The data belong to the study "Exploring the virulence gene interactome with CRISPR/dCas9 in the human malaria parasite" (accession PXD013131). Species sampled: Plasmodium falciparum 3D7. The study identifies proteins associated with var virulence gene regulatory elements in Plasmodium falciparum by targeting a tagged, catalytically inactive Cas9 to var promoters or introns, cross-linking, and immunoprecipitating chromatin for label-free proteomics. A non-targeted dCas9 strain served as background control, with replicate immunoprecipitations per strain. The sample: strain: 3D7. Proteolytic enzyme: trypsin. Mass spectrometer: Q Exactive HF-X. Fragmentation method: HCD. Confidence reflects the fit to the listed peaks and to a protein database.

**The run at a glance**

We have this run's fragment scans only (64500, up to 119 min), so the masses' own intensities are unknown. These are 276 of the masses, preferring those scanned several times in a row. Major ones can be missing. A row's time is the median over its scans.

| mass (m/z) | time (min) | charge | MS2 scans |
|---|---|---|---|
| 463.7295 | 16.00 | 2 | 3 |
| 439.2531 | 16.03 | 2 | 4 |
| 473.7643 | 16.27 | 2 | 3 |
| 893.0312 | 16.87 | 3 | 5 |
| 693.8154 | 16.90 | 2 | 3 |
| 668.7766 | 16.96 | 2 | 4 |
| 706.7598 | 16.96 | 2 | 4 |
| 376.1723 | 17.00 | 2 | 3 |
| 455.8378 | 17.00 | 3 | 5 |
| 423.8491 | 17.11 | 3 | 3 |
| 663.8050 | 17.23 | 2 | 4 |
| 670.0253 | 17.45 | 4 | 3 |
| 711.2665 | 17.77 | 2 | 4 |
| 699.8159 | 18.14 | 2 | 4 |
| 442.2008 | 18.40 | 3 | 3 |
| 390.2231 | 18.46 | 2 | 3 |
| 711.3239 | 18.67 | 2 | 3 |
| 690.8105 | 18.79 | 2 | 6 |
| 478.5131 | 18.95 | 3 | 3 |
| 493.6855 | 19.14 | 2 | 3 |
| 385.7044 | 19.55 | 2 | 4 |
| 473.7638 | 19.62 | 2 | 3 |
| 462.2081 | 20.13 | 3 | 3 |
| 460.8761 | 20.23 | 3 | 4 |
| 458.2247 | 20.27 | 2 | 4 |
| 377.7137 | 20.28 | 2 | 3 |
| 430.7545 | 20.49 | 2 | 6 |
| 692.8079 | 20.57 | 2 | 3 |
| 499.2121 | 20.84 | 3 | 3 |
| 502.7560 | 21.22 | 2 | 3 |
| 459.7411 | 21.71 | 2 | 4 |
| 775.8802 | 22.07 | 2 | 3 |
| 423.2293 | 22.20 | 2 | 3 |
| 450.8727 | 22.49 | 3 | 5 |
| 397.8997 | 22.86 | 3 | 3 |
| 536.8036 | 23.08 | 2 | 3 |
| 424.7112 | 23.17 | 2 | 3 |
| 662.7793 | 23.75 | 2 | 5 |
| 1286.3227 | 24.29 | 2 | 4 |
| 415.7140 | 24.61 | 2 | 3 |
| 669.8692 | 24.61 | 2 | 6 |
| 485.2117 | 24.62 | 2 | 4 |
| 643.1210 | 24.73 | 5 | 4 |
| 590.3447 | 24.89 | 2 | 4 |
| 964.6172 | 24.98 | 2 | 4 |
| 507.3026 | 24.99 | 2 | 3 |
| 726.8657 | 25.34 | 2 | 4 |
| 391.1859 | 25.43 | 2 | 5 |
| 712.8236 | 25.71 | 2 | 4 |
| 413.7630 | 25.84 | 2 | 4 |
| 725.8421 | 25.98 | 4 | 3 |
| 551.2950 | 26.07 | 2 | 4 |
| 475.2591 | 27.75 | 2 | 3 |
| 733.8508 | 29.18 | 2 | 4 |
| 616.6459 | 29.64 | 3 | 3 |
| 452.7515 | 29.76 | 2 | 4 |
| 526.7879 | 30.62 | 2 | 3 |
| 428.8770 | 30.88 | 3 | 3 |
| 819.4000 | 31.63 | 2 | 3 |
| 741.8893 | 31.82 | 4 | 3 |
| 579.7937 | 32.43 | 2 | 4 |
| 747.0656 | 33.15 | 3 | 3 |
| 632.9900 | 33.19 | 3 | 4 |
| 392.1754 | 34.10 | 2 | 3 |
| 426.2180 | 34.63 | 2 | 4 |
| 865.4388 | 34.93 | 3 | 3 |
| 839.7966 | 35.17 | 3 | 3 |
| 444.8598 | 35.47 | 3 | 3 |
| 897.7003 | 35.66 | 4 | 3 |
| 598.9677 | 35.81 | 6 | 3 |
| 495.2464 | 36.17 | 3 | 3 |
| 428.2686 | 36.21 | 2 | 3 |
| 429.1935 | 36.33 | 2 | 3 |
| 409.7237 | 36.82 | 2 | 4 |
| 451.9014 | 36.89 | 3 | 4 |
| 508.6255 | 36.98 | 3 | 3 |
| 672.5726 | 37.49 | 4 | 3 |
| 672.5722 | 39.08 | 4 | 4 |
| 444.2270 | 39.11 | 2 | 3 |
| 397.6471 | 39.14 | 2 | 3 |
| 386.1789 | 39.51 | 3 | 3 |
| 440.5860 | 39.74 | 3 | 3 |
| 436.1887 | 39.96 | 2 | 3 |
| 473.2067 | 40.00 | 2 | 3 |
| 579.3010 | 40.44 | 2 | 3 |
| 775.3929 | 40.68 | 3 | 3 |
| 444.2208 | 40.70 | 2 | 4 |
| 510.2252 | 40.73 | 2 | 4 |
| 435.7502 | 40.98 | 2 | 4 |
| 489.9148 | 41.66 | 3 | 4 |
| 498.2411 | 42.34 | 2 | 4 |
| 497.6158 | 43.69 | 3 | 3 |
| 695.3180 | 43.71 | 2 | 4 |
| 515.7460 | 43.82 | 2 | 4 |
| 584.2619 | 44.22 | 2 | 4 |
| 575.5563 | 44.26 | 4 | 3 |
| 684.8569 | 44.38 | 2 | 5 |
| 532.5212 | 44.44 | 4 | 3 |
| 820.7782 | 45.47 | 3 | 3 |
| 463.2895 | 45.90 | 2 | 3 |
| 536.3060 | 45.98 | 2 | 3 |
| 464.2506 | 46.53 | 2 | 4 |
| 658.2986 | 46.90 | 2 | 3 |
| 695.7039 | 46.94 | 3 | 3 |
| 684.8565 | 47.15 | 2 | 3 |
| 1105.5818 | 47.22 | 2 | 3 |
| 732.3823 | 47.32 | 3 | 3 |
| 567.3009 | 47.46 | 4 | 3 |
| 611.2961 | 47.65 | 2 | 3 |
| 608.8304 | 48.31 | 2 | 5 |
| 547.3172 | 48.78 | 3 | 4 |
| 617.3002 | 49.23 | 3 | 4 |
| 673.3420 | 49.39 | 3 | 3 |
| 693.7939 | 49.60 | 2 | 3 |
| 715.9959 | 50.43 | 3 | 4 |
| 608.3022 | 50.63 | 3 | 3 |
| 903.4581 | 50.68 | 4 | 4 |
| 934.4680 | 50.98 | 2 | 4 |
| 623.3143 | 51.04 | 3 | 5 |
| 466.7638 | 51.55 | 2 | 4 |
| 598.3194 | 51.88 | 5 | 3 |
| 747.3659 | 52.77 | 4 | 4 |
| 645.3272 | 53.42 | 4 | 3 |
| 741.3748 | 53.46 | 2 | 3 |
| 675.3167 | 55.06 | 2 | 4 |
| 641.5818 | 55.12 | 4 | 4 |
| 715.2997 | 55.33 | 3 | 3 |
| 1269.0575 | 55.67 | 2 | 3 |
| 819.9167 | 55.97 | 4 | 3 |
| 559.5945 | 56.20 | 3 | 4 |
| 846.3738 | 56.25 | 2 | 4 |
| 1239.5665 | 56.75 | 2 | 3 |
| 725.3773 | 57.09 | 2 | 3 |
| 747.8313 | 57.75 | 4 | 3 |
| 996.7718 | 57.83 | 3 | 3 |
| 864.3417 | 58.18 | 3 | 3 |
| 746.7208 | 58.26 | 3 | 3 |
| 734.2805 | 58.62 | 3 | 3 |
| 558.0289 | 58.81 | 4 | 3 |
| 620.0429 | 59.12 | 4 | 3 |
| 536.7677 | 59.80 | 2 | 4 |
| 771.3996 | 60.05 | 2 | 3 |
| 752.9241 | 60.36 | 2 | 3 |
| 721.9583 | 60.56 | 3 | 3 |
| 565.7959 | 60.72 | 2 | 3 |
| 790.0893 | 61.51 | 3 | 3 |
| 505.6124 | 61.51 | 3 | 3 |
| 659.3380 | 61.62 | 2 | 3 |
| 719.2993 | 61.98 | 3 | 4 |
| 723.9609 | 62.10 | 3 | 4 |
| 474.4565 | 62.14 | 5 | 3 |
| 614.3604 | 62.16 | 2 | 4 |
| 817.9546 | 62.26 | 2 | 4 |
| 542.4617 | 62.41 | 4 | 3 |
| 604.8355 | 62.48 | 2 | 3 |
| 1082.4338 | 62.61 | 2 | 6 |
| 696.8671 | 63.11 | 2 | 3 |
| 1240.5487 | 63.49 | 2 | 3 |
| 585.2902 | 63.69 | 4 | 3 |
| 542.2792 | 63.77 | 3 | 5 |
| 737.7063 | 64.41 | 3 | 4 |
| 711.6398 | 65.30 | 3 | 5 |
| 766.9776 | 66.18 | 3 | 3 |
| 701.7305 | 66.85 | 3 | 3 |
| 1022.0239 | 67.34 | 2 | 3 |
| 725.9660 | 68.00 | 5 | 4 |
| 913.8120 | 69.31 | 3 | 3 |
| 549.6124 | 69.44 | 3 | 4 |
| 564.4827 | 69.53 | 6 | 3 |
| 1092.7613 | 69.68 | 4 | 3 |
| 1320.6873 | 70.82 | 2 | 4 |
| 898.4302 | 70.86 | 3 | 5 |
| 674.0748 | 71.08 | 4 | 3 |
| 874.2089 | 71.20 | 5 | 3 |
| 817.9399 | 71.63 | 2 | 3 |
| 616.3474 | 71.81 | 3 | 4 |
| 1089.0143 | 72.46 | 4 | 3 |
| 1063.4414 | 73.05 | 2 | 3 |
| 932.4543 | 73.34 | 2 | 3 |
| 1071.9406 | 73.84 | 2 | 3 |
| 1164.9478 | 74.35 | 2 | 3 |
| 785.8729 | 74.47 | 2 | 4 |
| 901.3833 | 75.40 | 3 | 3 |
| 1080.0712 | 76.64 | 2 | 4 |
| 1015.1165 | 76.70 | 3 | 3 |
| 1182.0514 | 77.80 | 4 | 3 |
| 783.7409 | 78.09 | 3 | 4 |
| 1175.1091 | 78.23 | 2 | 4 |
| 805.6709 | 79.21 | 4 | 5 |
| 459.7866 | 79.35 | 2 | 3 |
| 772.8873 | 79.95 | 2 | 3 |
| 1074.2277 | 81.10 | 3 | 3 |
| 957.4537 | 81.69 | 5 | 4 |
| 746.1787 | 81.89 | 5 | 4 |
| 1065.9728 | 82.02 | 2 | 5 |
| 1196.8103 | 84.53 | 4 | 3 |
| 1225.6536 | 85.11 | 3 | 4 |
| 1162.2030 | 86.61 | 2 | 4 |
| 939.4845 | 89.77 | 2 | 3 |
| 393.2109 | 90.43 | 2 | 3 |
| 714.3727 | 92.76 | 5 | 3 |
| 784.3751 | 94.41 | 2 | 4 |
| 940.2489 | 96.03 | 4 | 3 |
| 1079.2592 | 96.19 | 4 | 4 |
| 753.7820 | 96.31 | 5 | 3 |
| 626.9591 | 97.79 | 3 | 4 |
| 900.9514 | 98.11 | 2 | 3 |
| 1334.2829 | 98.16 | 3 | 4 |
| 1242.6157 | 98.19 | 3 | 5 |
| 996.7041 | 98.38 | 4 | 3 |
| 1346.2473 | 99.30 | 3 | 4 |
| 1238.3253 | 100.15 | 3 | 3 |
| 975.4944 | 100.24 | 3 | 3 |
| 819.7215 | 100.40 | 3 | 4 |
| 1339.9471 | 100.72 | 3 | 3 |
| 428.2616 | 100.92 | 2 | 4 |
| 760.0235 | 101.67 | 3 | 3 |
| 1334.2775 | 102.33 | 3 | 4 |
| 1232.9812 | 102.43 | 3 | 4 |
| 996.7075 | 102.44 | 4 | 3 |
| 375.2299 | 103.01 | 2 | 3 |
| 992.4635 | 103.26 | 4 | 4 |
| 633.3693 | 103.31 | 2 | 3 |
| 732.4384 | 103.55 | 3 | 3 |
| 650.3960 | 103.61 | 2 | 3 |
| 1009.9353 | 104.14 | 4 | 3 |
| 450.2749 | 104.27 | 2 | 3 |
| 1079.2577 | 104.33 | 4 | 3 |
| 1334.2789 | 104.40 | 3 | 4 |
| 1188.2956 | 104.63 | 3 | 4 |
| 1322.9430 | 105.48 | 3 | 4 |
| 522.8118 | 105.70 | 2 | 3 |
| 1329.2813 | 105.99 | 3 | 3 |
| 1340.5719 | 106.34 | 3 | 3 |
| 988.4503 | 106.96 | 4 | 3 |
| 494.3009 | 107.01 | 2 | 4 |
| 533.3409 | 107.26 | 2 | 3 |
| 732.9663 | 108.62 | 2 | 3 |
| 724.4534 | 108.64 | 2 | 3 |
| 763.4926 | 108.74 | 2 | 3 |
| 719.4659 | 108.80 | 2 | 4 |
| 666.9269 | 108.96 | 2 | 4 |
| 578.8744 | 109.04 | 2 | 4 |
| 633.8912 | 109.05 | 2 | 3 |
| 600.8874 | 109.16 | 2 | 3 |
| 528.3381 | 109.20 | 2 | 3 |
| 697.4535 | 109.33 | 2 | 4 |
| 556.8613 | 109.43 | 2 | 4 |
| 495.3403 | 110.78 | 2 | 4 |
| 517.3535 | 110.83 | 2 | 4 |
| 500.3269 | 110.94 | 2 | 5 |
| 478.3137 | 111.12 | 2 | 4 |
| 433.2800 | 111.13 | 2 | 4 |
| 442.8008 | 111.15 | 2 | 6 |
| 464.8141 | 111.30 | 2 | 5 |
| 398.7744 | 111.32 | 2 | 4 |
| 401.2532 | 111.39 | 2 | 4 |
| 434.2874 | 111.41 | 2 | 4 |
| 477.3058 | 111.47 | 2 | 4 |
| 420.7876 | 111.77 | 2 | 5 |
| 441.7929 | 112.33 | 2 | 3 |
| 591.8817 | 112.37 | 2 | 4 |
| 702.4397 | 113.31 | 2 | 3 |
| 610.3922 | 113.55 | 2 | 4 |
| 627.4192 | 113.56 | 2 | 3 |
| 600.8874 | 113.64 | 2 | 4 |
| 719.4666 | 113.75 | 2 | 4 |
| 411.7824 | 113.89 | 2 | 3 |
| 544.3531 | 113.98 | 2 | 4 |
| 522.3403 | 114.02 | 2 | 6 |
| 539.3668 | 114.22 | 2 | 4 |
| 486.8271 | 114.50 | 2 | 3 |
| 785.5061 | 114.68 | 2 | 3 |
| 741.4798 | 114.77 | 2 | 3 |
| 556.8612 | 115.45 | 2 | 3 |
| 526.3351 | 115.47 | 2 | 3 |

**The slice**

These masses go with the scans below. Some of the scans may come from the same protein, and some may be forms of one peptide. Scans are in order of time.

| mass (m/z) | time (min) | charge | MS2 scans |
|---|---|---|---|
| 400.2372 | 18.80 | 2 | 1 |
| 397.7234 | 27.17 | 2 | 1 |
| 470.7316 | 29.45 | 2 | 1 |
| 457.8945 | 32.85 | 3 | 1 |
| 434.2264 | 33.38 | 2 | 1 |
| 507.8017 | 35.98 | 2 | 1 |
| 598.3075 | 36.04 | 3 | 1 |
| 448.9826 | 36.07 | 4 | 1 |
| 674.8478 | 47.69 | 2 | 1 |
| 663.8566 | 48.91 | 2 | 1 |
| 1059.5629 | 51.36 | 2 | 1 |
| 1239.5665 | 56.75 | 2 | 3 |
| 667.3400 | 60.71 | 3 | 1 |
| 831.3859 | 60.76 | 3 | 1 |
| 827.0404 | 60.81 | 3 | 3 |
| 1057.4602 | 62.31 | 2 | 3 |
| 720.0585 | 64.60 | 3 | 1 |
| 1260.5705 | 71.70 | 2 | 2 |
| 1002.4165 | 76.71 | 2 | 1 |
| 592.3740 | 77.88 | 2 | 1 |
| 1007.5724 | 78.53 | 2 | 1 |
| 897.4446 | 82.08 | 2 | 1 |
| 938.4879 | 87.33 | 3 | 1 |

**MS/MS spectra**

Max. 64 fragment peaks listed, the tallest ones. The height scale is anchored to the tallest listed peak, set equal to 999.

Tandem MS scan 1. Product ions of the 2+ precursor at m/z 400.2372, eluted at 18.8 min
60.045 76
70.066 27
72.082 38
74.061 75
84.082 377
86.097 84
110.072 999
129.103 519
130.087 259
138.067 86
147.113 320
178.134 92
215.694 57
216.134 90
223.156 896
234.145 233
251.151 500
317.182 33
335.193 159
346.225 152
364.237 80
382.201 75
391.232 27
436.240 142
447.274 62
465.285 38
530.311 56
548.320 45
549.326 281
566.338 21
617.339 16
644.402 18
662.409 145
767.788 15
Annotated peaks: 60.045 S immonium, 74.061 T immonium, 84.082 K-NH3 immonium, 86.097 L/I immonium, 110.072 H immonium, 129.103 y1-H2O, 130.087 y1-NH3, 147.113 y1, 216.134 y2-H2O, 223.156 a2, 234.145 y2, 251.151 b2, 317.182 y3-H2O, 335.193 y3, 346.225 b3-H2O, 364.237 b3, 391.232 p-H2O 2+, 436.240 y4, 447.274 b4-H2O, 465.285 b4, 548.320 b5-H2O, 549.326 y5, 566.338 b5, 644.402 y6-H2O, 662.409 y6
Match: HILTTSK
Certainty: firm
Close rivals: -
From: Eukaryotic translation initiation factor 3 subunit B (PF3D7_0517700, Q8I3T1)

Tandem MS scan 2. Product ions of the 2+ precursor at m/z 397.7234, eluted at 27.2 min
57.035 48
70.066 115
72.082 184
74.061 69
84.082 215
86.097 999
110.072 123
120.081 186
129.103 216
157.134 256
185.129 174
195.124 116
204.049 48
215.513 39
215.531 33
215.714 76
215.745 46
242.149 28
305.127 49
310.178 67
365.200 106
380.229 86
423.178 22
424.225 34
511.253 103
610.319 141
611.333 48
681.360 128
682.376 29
Annotated peaks: 72.082 V immonium, 84.082 K-NH3 immonium, 86.097 L/I immonium, 129.103 y1-H2O, 157.134 a2, 185.129 b2, 310.178 y2, 424.225 y3, 511.253 y4, 610.319 y5, 681.360 y6
Match: LAVSNYK
Certainty: firm
Close rivals: -
From: Choline kinase (PF3D7_1401800, Q8IM71)

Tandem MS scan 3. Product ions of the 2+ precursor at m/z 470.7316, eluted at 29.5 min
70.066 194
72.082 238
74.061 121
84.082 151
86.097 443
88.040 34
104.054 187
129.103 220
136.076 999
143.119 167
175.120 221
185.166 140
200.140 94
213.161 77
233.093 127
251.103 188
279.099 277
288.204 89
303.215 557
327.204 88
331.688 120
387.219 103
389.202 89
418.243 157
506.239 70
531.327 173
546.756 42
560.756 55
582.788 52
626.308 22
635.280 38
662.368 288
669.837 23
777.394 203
Annotated peaks: 84.082 K-NH3 immonium, 86.097 L/I immonium, 88.040 D immonium, 104.054 M immonium, 136.076 Y immonium, 175.120 y1, 251.103 a2, 279.099 b2, 303.215 y2, 331.688 y5 2+, 389.202 y6 2+, 418.243 y3, 531.327 y4, 662.368 y5, 777.394 y6
Match: YDMIDKR
Certainty: firm
Close rivals: -
From: RNA helicase (PF3D7_1468700, Q8IKF0)

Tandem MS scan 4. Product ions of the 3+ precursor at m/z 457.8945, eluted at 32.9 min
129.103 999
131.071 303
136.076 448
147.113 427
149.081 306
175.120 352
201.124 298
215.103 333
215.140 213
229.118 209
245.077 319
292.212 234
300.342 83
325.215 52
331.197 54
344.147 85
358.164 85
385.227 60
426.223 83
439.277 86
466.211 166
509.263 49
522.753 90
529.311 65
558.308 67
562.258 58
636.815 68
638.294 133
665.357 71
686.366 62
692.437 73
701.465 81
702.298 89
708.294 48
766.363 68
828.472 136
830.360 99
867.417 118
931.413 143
Annotated peaks: 175.120 y1, 215.103 b2, 426.223 y3, 466.211 y7 2+, 509.263 y4-CH4SO, 522.753 y8 2+, 636.815 y10 2+, 702.298 y5, 766.363 y6-CH4SO, 830.360 y6, 867.417 y7-CH4SO, 931.413 y7
Match: VDILTQEM[Oxidation]HNR
Certainty: firm
Close rivals: -
From: RNA helicase (PF3D7_1468700, Q8IKF0)

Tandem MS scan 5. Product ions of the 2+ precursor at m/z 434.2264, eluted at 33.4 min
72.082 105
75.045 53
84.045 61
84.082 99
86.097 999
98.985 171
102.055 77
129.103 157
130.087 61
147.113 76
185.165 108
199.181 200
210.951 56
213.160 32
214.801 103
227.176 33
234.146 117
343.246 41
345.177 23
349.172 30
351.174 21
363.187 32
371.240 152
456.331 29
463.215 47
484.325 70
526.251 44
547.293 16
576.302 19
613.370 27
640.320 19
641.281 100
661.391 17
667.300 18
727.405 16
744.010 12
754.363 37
Annotated peaks: 84.045 E-H2O immonium, 84.082 K-NH3 immonium, 86.097 L/I immonium, 102.055 E immonium, 129.103 y1-H2O, 130.087 y1-NH3, 147.113 y1, 199.181 a2, 227.176 b2, 234.146 y2, 345.177 y3-H2O, 363.187 y3, 526.251 y4, 641.281 y5, 754.363 y6
Match: LLDYESK
Certainty: firm
Close rivals: -
From: Uncharacterized protein (PF3D7_1227700, Q8I5E1)

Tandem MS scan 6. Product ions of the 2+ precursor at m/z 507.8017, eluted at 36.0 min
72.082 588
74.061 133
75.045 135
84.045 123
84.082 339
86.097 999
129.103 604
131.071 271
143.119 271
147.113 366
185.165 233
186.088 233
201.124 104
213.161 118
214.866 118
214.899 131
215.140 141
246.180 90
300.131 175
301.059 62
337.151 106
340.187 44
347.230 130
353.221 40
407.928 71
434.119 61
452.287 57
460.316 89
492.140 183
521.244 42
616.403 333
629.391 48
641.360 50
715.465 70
Annotated peaks: 72.082 V immonium, 74.061 T immonium, 84.082 K-NH3 immonium, 86.097 L/I immonium, 129.103 y1-H2O, 147.113 y1, 185.165 internal VI-CO, 186.088 b2, 201.124 internal TV, 213.161 internal VI, 215.140 internal IT, 246.180 y2, 300.131 b3, 347.230 y3, 460.316 y4, 616.403 y6, 715.465 y7
Match: ANNVGVITVK
Certainty: firm
Close rivals: -
From: tryptophan--tRNA ligase (PF3D7_1336900, Q8IDW3)

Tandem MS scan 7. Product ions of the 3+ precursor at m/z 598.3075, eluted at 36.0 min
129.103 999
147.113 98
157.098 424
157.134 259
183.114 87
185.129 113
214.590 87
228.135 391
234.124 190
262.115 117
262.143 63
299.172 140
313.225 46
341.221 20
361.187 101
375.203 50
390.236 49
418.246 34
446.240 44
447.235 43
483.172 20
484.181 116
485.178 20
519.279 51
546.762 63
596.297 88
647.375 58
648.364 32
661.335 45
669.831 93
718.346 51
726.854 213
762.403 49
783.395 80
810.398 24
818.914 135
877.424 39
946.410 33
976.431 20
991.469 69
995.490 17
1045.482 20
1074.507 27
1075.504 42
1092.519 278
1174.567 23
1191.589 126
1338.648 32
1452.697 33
Annotated peaks: 129.103 a2, 147.113 y1, 157.098 b2, 157.134 internal AI-CO, 185.129 internal AI, 228.135 b3, 262.143 y2, 299.172 internal AIN, 313.225 a4, 341.221 b4, 361.187 internal NFV, 375.203 internal INF, 390.236 y3, 446.240 internal AINF, 519.279 y4, 546.762 y9 2+, 596.297 y10 2+, 647.375 y5, 669.831 y11 2+, 718.346 y12-NH3 2+, 726.854 y12 2+, 762.403 y6, 783.395 y13 2+, 810.398 y14-NH3 2+, 818.914 y14 2+, 877.424 y7, 991.469 y8, 1074.507 y9-H2O, 1075.504 y9-NH3, 1092.519 y9, 1174.567 y10-NH3, 1191.589 y10, 1338.648 y11, 1452.697 y12
Match: GVAINFVTNDDKEKDK
Certainty: firm
Close rivals: -
From: RNA helicase (PF3D7_1468700, Q8IKF0)

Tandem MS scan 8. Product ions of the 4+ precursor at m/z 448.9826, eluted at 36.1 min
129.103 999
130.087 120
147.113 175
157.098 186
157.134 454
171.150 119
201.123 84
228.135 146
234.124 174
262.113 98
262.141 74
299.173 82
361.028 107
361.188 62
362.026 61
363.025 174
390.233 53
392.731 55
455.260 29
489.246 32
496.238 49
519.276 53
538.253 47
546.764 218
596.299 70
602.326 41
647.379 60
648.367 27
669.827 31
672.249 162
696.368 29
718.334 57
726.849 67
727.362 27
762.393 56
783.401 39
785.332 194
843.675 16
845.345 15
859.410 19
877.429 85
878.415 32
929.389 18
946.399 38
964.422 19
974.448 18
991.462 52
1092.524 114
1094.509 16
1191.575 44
Same neutral mass as scan 7, at another charge and at about the same time. The peaks in common include scan 7's y8, y9, y9 2+, y10, y10 2+, y11 2+, y12 2+ and y13 2+.
Annotated peaks: 129.103 a2, 130.087 y1-NH3, 147.113 y1, 157.098 b2, 201.123 internal VT, 228.135 b3, 262.141 y2, 299.173 internal AIN, 361.188 internal NFV, 390.233 y3, 455.260 b5, 496.238 y8 2+, 519.276 y4, 538.253 y9-NH3 2+, 546.764 y9 2+, 596.299 y10 2+, 602.326 b6, 647.379 y5, 669.827 y11 2+, 718.334 y12-NH3 2+, 726.849 y12 2+, 762.393 y6, 783.401 y13 2+, 859.410 y7-H2O, 877.429 y7, 974.448 y8-NH3, 991.462 y8, 1092.524 y9, 1191.575 y10
Match: GVAINFVTNDDKEKDK
Certainty: firm
Close rivals: -
From: RNA helicase (PF3D7_1468700, Q8IKF0)

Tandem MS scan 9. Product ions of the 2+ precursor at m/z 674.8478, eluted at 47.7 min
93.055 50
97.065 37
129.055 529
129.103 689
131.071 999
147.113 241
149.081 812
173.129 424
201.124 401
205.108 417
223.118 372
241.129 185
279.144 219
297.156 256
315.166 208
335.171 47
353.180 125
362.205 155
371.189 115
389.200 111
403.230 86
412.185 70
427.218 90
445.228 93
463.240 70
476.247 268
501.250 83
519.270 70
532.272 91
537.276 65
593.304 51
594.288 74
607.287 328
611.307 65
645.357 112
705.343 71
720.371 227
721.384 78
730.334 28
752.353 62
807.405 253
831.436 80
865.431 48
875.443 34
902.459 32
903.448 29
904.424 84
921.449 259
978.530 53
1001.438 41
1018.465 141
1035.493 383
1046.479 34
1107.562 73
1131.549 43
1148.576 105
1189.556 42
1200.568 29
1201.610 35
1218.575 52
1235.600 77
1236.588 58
Annotated peaks: 129.103 y1-H2O, 147.113 y1, 173.129 a2, 201.124 b2, 297.156 internal SLN-H2O, 315.166 internal SLN, 362.205 y3, 476.247 y4, 607.287 y5, 720.371 y6, 807.405 y7, 904.424 y8-NH3, 921.449 y8, 1018.465 y9-NH3, 1035.493 y9, 1131.549 y10-NH3, 1148.576 y10, 1218.575 y11-NH3, 1235.600 y11
Match: LSLNNSLMNSQK
Certainty: firm
Close rivals: -
From: Uncharacterized protein (PF3D7_1227700, Q8I5E1)

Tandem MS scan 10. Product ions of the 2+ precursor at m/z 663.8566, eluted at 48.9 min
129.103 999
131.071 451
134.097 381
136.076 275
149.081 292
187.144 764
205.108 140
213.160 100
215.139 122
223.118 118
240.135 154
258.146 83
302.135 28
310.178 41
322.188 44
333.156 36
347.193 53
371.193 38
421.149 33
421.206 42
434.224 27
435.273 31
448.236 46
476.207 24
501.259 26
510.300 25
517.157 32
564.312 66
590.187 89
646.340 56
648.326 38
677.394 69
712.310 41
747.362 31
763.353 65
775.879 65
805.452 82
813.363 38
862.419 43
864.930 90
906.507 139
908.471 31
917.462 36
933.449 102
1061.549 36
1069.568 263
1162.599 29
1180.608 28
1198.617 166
Annotated peaks: 136.076 Y immonium, 240.135 b2-H2O, 258.146 b2, 322.188 y2, 371.193 internal QLE, 421.206 b3, 435.273 y3, 564.312 y4, 677.394 y5, 805.452 y6, 906.507 y7, 1069.568 y8, 1180.608 y9-H2O, 1198.617 y9
Match: KEYTQLEIFR
Certainty: firm
Close rivals: -
From: Eukaryotic translation initiation factor 3 subunit B (PF3D7_0517700, Q8I3T1)

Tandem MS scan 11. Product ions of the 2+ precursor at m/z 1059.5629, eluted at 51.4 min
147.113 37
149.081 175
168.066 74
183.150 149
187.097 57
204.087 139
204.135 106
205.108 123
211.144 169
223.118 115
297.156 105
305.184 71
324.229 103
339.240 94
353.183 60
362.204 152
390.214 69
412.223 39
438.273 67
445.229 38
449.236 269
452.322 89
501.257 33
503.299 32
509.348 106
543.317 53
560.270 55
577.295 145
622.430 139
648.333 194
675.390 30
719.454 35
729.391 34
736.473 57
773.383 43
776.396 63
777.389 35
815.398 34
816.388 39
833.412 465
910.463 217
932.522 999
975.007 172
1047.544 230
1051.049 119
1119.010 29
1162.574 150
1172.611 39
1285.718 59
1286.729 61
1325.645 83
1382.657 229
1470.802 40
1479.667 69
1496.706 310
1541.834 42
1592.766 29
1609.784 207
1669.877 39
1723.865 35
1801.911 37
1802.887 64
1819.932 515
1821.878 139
Annotated peaks: 147.113 y1, 183.150 internal PI-CO, 204.135 y2, 211.144 internal PI, 305.184 y3, 324.229 internal PIL, 339.240 internal IKP, 362.204 y4, 438.273 internal PILN, 449.236 y5, 452.322 internal IKPI, 509.348 b5, 560.270 y6-NH3, 577.295 y6, 622.430 b6, 648.333 y7, 736.473 b7, 776.396 y8, 815.398 y9-H2O, 816.388 y9-NH3, 833.412 y9, 910.463 y18 2+, 1047.544 y11, 1051.049 p-NH3 2+, 1162.574 y12, 1285.718 b12, 1286.729 b12 13C, 1325.645 y13, 1382.657 y14, 1470.802 b14, 1479.667 y15-NH3, 1496.706 y15, 1541.834 b15, 1592.766 y16-NH3, 1609.784 y16, 1801.911 y18-H2O, 1802.887 y18-NH3, 1819.932 y18
Match: GIKPILNGYDTIGQAQSGTGK
Certainty: firm
Close rivals: -
From: RNA helicase (PF3D7_1468700, Q8IKF0)

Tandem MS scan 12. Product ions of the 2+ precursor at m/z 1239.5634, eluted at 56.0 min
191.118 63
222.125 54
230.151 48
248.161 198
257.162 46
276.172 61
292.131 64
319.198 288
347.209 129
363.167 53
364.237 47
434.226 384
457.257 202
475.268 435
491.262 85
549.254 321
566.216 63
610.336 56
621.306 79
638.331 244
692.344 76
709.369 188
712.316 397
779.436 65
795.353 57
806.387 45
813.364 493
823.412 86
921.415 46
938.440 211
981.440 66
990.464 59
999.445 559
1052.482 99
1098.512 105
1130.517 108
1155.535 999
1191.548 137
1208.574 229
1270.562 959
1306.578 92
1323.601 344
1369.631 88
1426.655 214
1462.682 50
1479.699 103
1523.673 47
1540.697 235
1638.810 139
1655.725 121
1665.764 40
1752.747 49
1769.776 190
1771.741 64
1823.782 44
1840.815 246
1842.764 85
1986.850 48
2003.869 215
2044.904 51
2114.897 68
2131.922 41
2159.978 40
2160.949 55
Annotated peaks: 191.118 a2, 230.151 y2-H2O, 248.161 y2, 257.162 internal KQ, 276.172 internal FK, 292.131 internal QY, 319.198 y3, 347.209 b3, 363.167 internal QYA, 434.226 y4, 457.257 b4-H2O, 475.268 b4, 491.262 internal KQYA, 549.254 y5, 610.336 a5, 621.306 b5-NH3, 638.331 b5, 692.344 b6-NH3, 709.369 b6, 712.316 y6, 795.353 y7-H2O, 806.387 b7-NH3, 813.364 y7, 823.412 b7, 921.415 b8-NH3, 938.440 b8, 981.440 y8-H2O, 999.445 y8, 1052.482 b9, 1098.512 y9, 1130.517 y20 2+, 1155.535 y10, 1191.548 b11-NH3, 1208.574 b11, 1270.562 y11, 1306.578 b12-NH3, 1323.601 b12, 1369.631 y12, 1426.655 y13, 1479.699 b14, 1523.673 y14-NH3, 1540.697 y14, 1655.725 y15, 1665.764 b15, 1752.747 y16-NH3, 1769.776 y16, 1823.782 y17-NH3, 1840.815 y17, 1986.850 y18-NH3, 2003.869 y18, 2044.904 b18, 2114.897 y19-NH3, 2131.922 y19
Match: AFKQYANDNGVDGVWTYDDATK
Certainty: firm
Close rivals: -
From: Immunoglobulin G-binding protein G (spg, P06654, Streptococcus sp.), a common contaminant

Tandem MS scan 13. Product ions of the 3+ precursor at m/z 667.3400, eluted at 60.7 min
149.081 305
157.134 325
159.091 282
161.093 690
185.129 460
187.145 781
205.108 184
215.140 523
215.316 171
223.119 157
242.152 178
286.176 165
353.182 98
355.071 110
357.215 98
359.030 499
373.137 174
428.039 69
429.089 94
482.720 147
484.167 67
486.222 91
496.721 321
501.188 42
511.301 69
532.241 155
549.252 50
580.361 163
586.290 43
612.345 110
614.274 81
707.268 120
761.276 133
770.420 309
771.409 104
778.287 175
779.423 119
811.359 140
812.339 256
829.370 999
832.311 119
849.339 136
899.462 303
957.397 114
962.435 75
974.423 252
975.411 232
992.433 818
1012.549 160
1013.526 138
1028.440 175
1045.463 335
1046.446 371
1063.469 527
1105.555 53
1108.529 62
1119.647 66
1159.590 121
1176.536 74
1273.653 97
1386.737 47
Annotated peaks: 242.152 b2, 357.215 y3-NH3, 486.222 b4, 511.301 y4, 586.290 a5, 612.345 y5, 614.274 b5, 770.420 y7, 899.462 y8, 1012.549 y9, 1159.590 y10, 1273.653 y11, 1386.737 y12
Match: LQDEQLNFLEGTTHNLK
Certainty: good
Close rivals: -
From: SNARE protein, putative (PF3D7_0530100, Q8I3G6)

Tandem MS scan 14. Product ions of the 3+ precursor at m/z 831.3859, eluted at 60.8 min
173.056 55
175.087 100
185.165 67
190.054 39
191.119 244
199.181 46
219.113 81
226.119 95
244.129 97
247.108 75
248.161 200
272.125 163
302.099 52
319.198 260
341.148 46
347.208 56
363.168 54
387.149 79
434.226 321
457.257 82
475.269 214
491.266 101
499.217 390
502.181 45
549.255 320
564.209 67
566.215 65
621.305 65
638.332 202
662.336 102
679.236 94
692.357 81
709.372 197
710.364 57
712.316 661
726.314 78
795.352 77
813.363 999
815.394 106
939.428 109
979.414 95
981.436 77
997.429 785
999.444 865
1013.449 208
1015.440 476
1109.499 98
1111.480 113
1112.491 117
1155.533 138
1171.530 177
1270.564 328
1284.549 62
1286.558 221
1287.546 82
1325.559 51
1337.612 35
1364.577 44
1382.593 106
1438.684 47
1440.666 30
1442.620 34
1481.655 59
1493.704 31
Annotated peaks: -
Match: no reliable match

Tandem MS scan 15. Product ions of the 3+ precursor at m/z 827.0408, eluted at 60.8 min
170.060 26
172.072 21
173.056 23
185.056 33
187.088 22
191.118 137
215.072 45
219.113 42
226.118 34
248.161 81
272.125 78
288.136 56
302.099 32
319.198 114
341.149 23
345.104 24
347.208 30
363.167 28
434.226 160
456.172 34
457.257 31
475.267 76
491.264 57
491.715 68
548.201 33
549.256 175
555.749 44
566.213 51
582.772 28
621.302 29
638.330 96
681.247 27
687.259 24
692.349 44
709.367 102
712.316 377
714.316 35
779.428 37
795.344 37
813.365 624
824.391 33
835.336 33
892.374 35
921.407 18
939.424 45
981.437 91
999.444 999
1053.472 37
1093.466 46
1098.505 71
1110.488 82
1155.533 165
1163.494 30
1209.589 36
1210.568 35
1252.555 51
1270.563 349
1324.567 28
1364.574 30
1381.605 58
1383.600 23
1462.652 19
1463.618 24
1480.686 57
Relative to scan 12, this peptide measures about 0.99 Da heavier. The peaks in common include that scan's y4, y5, y6, y7, y8, y9, y10 and y11. Moved by the same mass: scan 12's b7 to 824.391, b8 to 939.424, b9 to 1053.472, b14 to 1480.686.
Annotated peaks: 172.072 internal NG, 173.056 internal DG, 191.118 a2, 219.113 b2, 248.161 y2, 272.125 internal GVD, 288.136 internal WT, 302.099 internal AN[Deamidated]D, 319.198 y3, 345.104 internal N[Deamidated]DN, 347.208 b3, 363.167 internal QYA, 434.226 y4, 457.257 b4-H2O, 475.267 b4, 491.264 internal KQYA, 491.715 y8-NH3 2+, 549.256 y5, 555.749 b10 2+, 621.302 b5-NH3, 638.330 b5, 692.349 b6-NH3, 709.367 b6, 712.316 y6, 813.365 y7, 824.391 b7, 939.424 b8, 981.437 y8-H2O, 999.444 y8, 1053.472 b9, 1093.466 b10-NH3, 1098.505 y9, 1110.488 b10, 1155.533 y10, 1252.555 y11-H2O, 1270.563 y11, 1364.574 b13-NH3, 1381.605 b13, 1462.652 b14-H2O, 1480.686 b14
Match: AFKQYAN[Deamidated]DNGVDGVWTYDDATK
Certainty: firm
Close rivals: -
From: Immunoglobulin G-binding protein G (spg, P06654, Streptococcus sp.), a common contaminant

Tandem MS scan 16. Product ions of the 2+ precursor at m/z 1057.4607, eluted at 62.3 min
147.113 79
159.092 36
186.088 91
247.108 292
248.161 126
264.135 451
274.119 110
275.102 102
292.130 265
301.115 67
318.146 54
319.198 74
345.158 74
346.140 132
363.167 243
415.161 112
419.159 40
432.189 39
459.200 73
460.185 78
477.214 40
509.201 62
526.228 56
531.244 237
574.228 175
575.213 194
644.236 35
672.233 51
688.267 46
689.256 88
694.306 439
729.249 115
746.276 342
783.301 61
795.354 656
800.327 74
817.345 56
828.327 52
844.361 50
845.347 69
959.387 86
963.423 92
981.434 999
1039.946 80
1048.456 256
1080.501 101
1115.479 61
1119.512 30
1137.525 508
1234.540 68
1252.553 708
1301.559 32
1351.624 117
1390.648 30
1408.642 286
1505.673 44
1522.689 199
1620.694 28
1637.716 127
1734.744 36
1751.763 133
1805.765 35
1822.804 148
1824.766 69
Annotated peaks: 147.113 y1, 159.092 W immonium, 186.088 internal AN, 248.161 y2, 264.135 a2, 274.119 b2-H2O, 275.102 b2-NH3, 292.130 b2, 301.115 internal AND, 319.198 y3, 345.158 b3-H2O, 346.140 b3-NH3, 363.167 b3, 415.161 internal ANDN, 459.200 b4-H2O, 460.185 b4-NH3, 477.214 b4, 531.244 y5, 574.228 b5-H2O, 575.213 b5-NH3, 688.267 b6-H2O, 689.256 b6-NH3, 694.306 y6, 746.276 b7-NH3, 795.354 y7, 844.361 b8-H2O, 845.347 b8-NH3, 959.387 b9-H2O, 963.423 y8-H2O, 981.434 y8, 1048.456 p-H2O 2+, 1080.501 y9, 1115.479 b11-H2O, 1119.512 y10-H2O, 1137.525 y10, 1234.540 y11-H2O, 1252.553 y11, 1301.559 b12-H2O, 1351.624 y12, 1408.642 y13, 1505.673 y14-NH3, 1522.689 y14, 1620.694 y15-NH3, 1637.716 y15, 1734.744 y16-NH3, 1751.763 y16, 1805.765 y17-NH3, 1822.804 y17
Match: QYANDNGVDGVWTYD[Dehydrated]DATK
Certainty: tentative
Close rivals: QYANDNGVDGVWTYDD[Dehydrated]ATK - tentative
Same sequence; the site is what is uncertain.
From: Immunoglobulin G-binding protein G (spg, P06654, Streptococcus sp.), a common contaminant

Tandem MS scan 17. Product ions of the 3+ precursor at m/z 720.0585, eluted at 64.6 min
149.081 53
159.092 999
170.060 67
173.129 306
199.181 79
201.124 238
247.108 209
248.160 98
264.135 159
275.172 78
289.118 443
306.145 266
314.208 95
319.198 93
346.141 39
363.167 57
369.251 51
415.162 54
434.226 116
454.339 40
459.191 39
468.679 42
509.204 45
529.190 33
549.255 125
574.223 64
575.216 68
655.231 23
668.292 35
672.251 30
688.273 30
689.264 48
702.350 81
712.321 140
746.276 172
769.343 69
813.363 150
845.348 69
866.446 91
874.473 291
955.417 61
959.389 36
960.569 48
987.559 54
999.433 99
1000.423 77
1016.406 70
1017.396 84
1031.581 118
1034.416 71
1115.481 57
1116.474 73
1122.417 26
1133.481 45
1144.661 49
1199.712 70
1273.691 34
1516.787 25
Annotated peaks: 173.129 a2, 201.124 b2, 314.208 b3, 866.446 y15 2+, 1031.581 y9, 1144.661 y10, 1516.787 y13
Match: SILISQNEEIASLNEELKK
Certainty: good
Close rivals: -
From: Uncharacterized protein (PF3D7_1227700, Q8I5E1)

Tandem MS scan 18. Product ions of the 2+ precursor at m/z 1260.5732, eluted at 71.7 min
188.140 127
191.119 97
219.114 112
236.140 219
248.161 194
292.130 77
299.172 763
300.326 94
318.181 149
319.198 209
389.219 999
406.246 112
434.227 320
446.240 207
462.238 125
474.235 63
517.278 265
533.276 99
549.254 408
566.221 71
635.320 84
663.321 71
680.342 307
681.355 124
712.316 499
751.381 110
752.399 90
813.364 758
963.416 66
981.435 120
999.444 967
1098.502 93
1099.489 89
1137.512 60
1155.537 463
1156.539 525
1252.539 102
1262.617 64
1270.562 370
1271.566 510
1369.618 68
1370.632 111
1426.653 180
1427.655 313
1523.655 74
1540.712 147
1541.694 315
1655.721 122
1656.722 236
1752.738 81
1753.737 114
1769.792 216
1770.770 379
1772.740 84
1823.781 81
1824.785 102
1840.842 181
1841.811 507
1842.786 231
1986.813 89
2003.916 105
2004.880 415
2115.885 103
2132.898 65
Relative to scan 12, the neutral mass is about 42.02 Da heavier. Recurring here: scan 12's y5, y6, y7, y8, y10, y11, y13 and y15. Shifted by that mass: that scan's b3 to 389.219, b4 to 517.278, b5 to 680.342, b6 to 751.381.
Annotated peaks: 191.119 a2, 219.114 b2, 248.161 y2, 292.130 internal QY, 299.172 internal K[Acetyl]Q, 318.181 internal FK[Acetyl], 319.198 y3, 389.219 b3, 434.227 y4, 446.240 internal FK[Acetyl]Q, 462.238 internal K[Acetyl]QY, 517.278 b4, 533.276 internal K[Acetyl]QYA, 549.254 y5, 663.321 b5-NH3, 680.342 b5, 712.316 y6, 751.381 b6, 813.364 y7, 963.416 b8-NH3, 981.435 y8-H2O, 999.444 y8, 1155.537 y10, 1156.539 y10 13C, 1270.562 y11, 1271.566 y11 13C, 1426.653 y13, 1523.655 y14-NH3, 1655.721 y15, 1656.722 y15 13C, 1752.738 y16-NH3, 1753.737 y16-NH3 13C, 1823.781 y17-NH3, 1824.785 y17-NH3 13C
Match: AFK[Acetyl]QYANDNGVDGVWTYDDATK
Certainty: good
Close rivals: -
From: Immunoglobulin G-binding protein G (spg, P06654, Streptococcus sp.), a common contaminant

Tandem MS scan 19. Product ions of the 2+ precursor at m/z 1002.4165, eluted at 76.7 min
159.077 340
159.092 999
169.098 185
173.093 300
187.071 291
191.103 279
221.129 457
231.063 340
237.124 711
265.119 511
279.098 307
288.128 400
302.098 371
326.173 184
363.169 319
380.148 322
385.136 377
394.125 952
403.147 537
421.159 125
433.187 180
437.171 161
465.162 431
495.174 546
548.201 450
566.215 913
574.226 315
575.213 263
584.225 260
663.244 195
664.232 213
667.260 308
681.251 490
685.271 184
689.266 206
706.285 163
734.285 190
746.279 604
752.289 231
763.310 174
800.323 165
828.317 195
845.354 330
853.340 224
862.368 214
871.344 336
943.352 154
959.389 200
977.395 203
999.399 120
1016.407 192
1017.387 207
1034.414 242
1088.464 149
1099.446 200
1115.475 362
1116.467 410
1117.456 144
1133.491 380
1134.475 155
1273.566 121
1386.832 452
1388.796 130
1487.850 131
Annotated peaks: 159.077 internal DA-CO, 159.092 W immonium, 173.093 y2-H2O, 187.071 internal DA, 191.103 y2, 231.063 internal DD, 237.124 internal TY-CO, 265.119 internal TY, 279.098 internal YD, 302.098 internal DDA, 363.169 b3, 380.148 internal TYD, 394.125 internal YDD, 403.147 y4-H2O, 421.159 y4, 465.162 internal YDDA, 495.174 internal TYDD, 566.215 y5-H2O, 574.226 b5-H2O, 575.213 b5-NH3, 584.225 y5, 667.260 y6-H2O, 685.271 y6, 689.266 b6-NH3, 706.285 b6, 746.279 b7-NH3, 763.310 b7, 845.354 b8-NH3, 853.340 y7-H2O, 862.368 b8, 871.344 y7, 959.389 b9-H2O, 977.395 b9, 1016.407 b10-H2O, 1017.387 b10-NH3, 1034.414 b10, 1115.475 b11-H2O, 1116.467 b11-NH3, 1133.491 b11
Match: QYANDNGVDGVWTYDDAT
Certainty: firm
Close rivals: -
From: Immunoglobulin G-binding protein G (spg, P06654, Streptococcus sp.), a common contaminant

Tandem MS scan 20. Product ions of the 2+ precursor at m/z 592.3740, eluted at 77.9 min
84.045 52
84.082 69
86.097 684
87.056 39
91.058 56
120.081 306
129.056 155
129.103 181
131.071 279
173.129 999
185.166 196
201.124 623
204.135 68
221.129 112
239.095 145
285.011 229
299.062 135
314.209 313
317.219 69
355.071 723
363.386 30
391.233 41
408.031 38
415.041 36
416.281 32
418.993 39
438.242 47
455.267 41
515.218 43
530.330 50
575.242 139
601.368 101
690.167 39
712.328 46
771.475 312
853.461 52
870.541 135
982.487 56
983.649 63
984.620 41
Annotated peaks: 84.082 K-NH3 immonium, 86.097 L/I immonium, 87.056 N immonium, 129.103 y1-H2O, 173.129 a2, 201.124 b2, 204.135 y2, 314.209 b3, 317.219 y3, 530.330 y5, 601.368 y6, 771.475 y8, 870.541 y9
Match: SILVGIANVLGK
Certainty: firm
Close rivals: -
From: Choline kinase (PF3D7_1401800, Q8IM71)

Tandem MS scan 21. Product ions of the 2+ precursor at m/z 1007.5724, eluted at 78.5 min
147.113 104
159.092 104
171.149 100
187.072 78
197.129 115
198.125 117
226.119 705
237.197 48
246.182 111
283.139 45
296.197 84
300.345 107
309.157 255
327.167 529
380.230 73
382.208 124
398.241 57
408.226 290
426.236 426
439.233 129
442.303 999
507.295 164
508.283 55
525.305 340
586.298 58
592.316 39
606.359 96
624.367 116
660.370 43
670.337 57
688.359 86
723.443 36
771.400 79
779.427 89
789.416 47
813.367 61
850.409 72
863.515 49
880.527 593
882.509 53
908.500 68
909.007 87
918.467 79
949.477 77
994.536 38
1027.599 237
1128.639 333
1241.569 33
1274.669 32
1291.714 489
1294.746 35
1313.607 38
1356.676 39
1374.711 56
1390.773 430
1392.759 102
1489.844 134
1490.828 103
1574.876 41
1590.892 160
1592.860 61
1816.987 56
Annotated peaks: 147.113 y1, 171.149 a2, 197.129 internal VP, 198.125 internal PQ-CO, 226.119 internal PQ, 246.182 y2, 296.197 b3, 309.157 internal PQT-H2O, 327.167 internal PQT, 426.236 internal VPQT, 439.233 internal PNNI, 442.303 y4, 507.295 b5-H2O, 508.283 b5-NH3, 525.305 b5, 606.359 b6-H2O, 624.367 b6, 723.443 b7, 880.527 y8, 908.500 y16 2+, 909.007 y16 2+ 13C, 1027.599 y9, 1128.639 y10, 1274.669 y11-NH3, 1291.714 y11, 1390.773 y12, 1489.844 y13, 1590.892 y14
Match: VVPQTVVYTFPNNIPVVK
Certainty: firm
Close rivals: -
From: Uncharacterized protein (PF3D7_1312500, C0H5B0)

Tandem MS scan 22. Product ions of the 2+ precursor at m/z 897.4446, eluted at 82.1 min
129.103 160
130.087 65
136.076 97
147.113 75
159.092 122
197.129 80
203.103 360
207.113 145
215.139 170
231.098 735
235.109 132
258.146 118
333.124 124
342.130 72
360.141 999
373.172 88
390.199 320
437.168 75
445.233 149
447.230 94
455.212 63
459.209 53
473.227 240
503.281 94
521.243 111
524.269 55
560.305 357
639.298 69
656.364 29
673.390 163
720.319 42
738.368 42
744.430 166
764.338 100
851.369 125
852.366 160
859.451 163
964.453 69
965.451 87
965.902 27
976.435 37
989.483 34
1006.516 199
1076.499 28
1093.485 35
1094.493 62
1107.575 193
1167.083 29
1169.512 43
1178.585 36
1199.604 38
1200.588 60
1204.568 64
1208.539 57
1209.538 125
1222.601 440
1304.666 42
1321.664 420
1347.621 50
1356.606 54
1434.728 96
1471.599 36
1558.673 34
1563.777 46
Annotated peaks: 129.103 y1-H2O, 130.087 y1-NH3, 147.113 y1, 203.103 a2, 231.098 b2, 258.146 y2-H2O, 342.130 b3-H2O, 360.141 b3, 373.172 y3-NH3, 390.199 y3, 445.233 a4, 455.212 b4-H2O, 473.227 b4, 503.281 y4, 560.305 y5, 656.364 y6-NH3, 673.390 y6, 744.430 y7, 859.451 y8, 989.483 y9-NH3, 1006.516 y9, 1107.575 y10, 1204.568 y11-H2O, 1222.601 y11, 1321.664 y12, 1434.728 y13, 1563.777 y14
Match: TEEIVDTFDALGLNEK
Certainty: firm
Close rivals: -
From: RNA helicase (PF3D7_1468700, Q8IKF0)

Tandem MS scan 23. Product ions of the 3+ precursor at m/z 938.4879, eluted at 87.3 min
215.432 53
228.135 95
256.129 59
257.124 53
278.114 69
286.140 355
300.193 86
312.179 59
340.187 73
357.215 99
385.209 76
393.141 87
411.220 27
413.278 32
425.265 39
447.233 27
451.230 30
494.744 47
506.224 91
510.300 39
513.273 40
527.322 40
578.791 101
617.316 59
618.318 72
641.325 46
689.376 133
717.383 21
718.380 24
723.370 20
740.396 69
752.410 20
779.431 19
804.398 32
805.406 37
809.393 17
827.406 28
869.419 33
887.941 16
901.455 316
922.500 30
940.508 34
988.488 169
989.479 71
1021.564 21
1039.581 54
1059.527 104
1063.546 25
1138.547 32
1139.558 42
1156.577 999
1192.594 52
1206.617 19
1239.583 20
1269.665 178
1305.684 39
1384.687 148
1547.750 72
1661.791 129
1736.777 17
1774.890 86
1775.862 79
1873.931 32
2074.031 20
Annotated peaks: 228.135 internal VQ, 256.129 internal PAS, 257.124 internal QQ, 278.114 internal NY, 286.140 b3, 300.193 internal VSL, 312.179 y2, 357.215 a4, 385.209 b4, 393.141 internal NYD, 413.278 internal SLVI, 425.265 y3, 451.230 y7 2+, 494.744 y8 2+, 506.224 internal INYD, 513.273 b5, 578.791 y10 2+, 641.325 b6, 689.376 y5, 723.370 b7-NH3, 740.396 b7, 804.398 y6, 887.941 y15 2+, 901.455 y7, 922.500 b9-H2O, 940.508 b9, 988.488 y8, 1021.564 b10-H2O, 1039.581 b10, 1059.527 y9, 1139.558 y10-NH3, 1156.577 y10, 1206.617 y21-NH3 2+, 1269.665 y11, 1384.687 y12, 1547.750 y13, 1661.791 y14, 1774.890 y15, 1873.931 y16
Match: GIDVQQVSLVINYDLPASPDTYIHR
Certainty: firm
Close rivals: -
From: RNA helicase (PF3D7_1468700, Q8IKF0)

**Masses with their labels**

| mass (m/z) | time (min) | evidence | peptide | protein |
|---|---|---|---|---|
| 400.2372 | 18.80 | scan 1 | HILTTSK | Eukaryotic translation initiation factor 3 subunit B (Q8I3T1) |
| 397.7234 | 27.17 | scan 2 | LAVSNYK | Choline kinase (Q8IM71) |
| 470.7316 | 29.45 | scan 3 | YDMIDKR | RNA helicase (Q8IKF0) |
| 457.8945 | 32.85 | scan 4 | VDILTQEM[Oxidation]HNR | RNA helicase (Q8IKF0) |
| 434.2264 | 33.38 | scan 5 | LLDYESK | Uncharacterized protein (Q8I5E1) |
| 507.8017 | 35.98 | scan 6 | ANNVGVITVK | tryptophan--tRNA ligase (Q8IDW3) |
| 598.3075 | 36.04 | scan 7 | GVAINFVTNDDKEKDK | RNA helicase (Q8IKF0) |
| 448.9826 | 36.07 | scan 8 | GVAINFVTNDDKEKDK | RNA helicase (Q8IKF0) |
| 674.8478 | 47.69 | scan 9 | LSLNNSLMNSQK | Uncharacterized protein (Q8I5E1) |
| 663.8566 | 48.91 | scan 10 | KEYTQLEIFR | Eukaryotic translation initiation factor 3 subunit B (Q8I3T1) |
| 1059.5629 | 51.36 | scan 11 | GIKPILNGYDTIGQAQSGTGK | RNA helicase (Q8IKF0) |
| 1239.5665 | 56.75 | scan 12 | AFKQYANDNGVDGVWTYDDATK | spg of Streptococcus sp., a contaminant |
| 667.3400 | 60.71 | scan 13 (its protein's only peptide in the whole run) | LQDEQLNFLEGTTHNLK | SNARE protein, putative (Q8I3G6) (rests on one peptide) |
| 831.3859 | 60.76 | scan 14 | unassigned | - |
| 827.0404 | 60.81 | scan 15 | AFKQYAN[Deamidated]DNGVDGVWTYDDATK | spg of Streptococcus sp., a contaminant |
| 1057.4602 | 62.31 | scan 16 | QYANDNGVDGVWTYD[Dehydrated]DATK (site uncertain) | spg of Streptococcus sp., a contaminant |
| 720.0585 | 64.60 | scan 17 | SILISQNEEIASLNEELKK | Uncharacterized protein (Q8I5E1) |
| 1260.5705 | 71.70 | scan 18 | AFK[Acetyl]QYANDNGVDGVWTYDDATK | spg of Streptococcus sp., a contaminant |
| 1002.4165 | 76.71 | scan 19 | QYANDNGVDGVWTYDDAT | spg of Streptococcus sp., a contaminant |
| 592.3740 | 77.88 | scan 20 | SILVGIANVLGK | Choline kinase (Q8IM71) |
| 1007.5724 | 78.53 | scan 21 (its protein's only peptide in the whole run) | VVPQTVVYTFPNNIPVVK | Uncharacterized protein (C0H5B0) (rests on one peptide) |
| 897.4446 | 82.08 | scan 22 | TEEIVDTFDALGLNEK | RNA helicase (Q8IKF0) |
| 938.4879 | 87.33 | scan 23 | GIDVQQVSLVINYDLPASPDTYIHR | RNA helicase (Q8IKF0) |

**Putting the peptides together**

- Scans 1 and 10: 2 peptides of Eukaryotic translation initiation factor 3 subunit B (PF3D7_0517700, Q8I3T1). These scans cover residues 133-139 and 427-436 of its 716 residues.
- Scans 2 and 20: 2 peptides of Choline kinase (PF3D7_1401800, Q8IM71). These scans cover residues 200-211 and 240-246 of its 440 residues.
- Scans 3, 4, 7, 8, 11, 22 and 23: 6 peptides of RNA helicase (PF3D7_1468700, Q8IKF0). These scans cover residues 18-33, 53-73, 153-159, 275-285, 325-349 and 360-375 of its 398 residues.
- Scans 5, 9 and 17: 3 peptides of Uncharacterized protein (PF3D7_1227700, Q8I5E1). These scans cover residues 227-245, 377-388 and 536-542 of its 771 residues.
- Scans 12, 15, 16, 18 and 19: 3 peptides of Immunoglobulin G-binding protein G (spg, P06654, Streptococcus sp.), a common contaminant. These scans cover residues 325-346 of its 448 residues.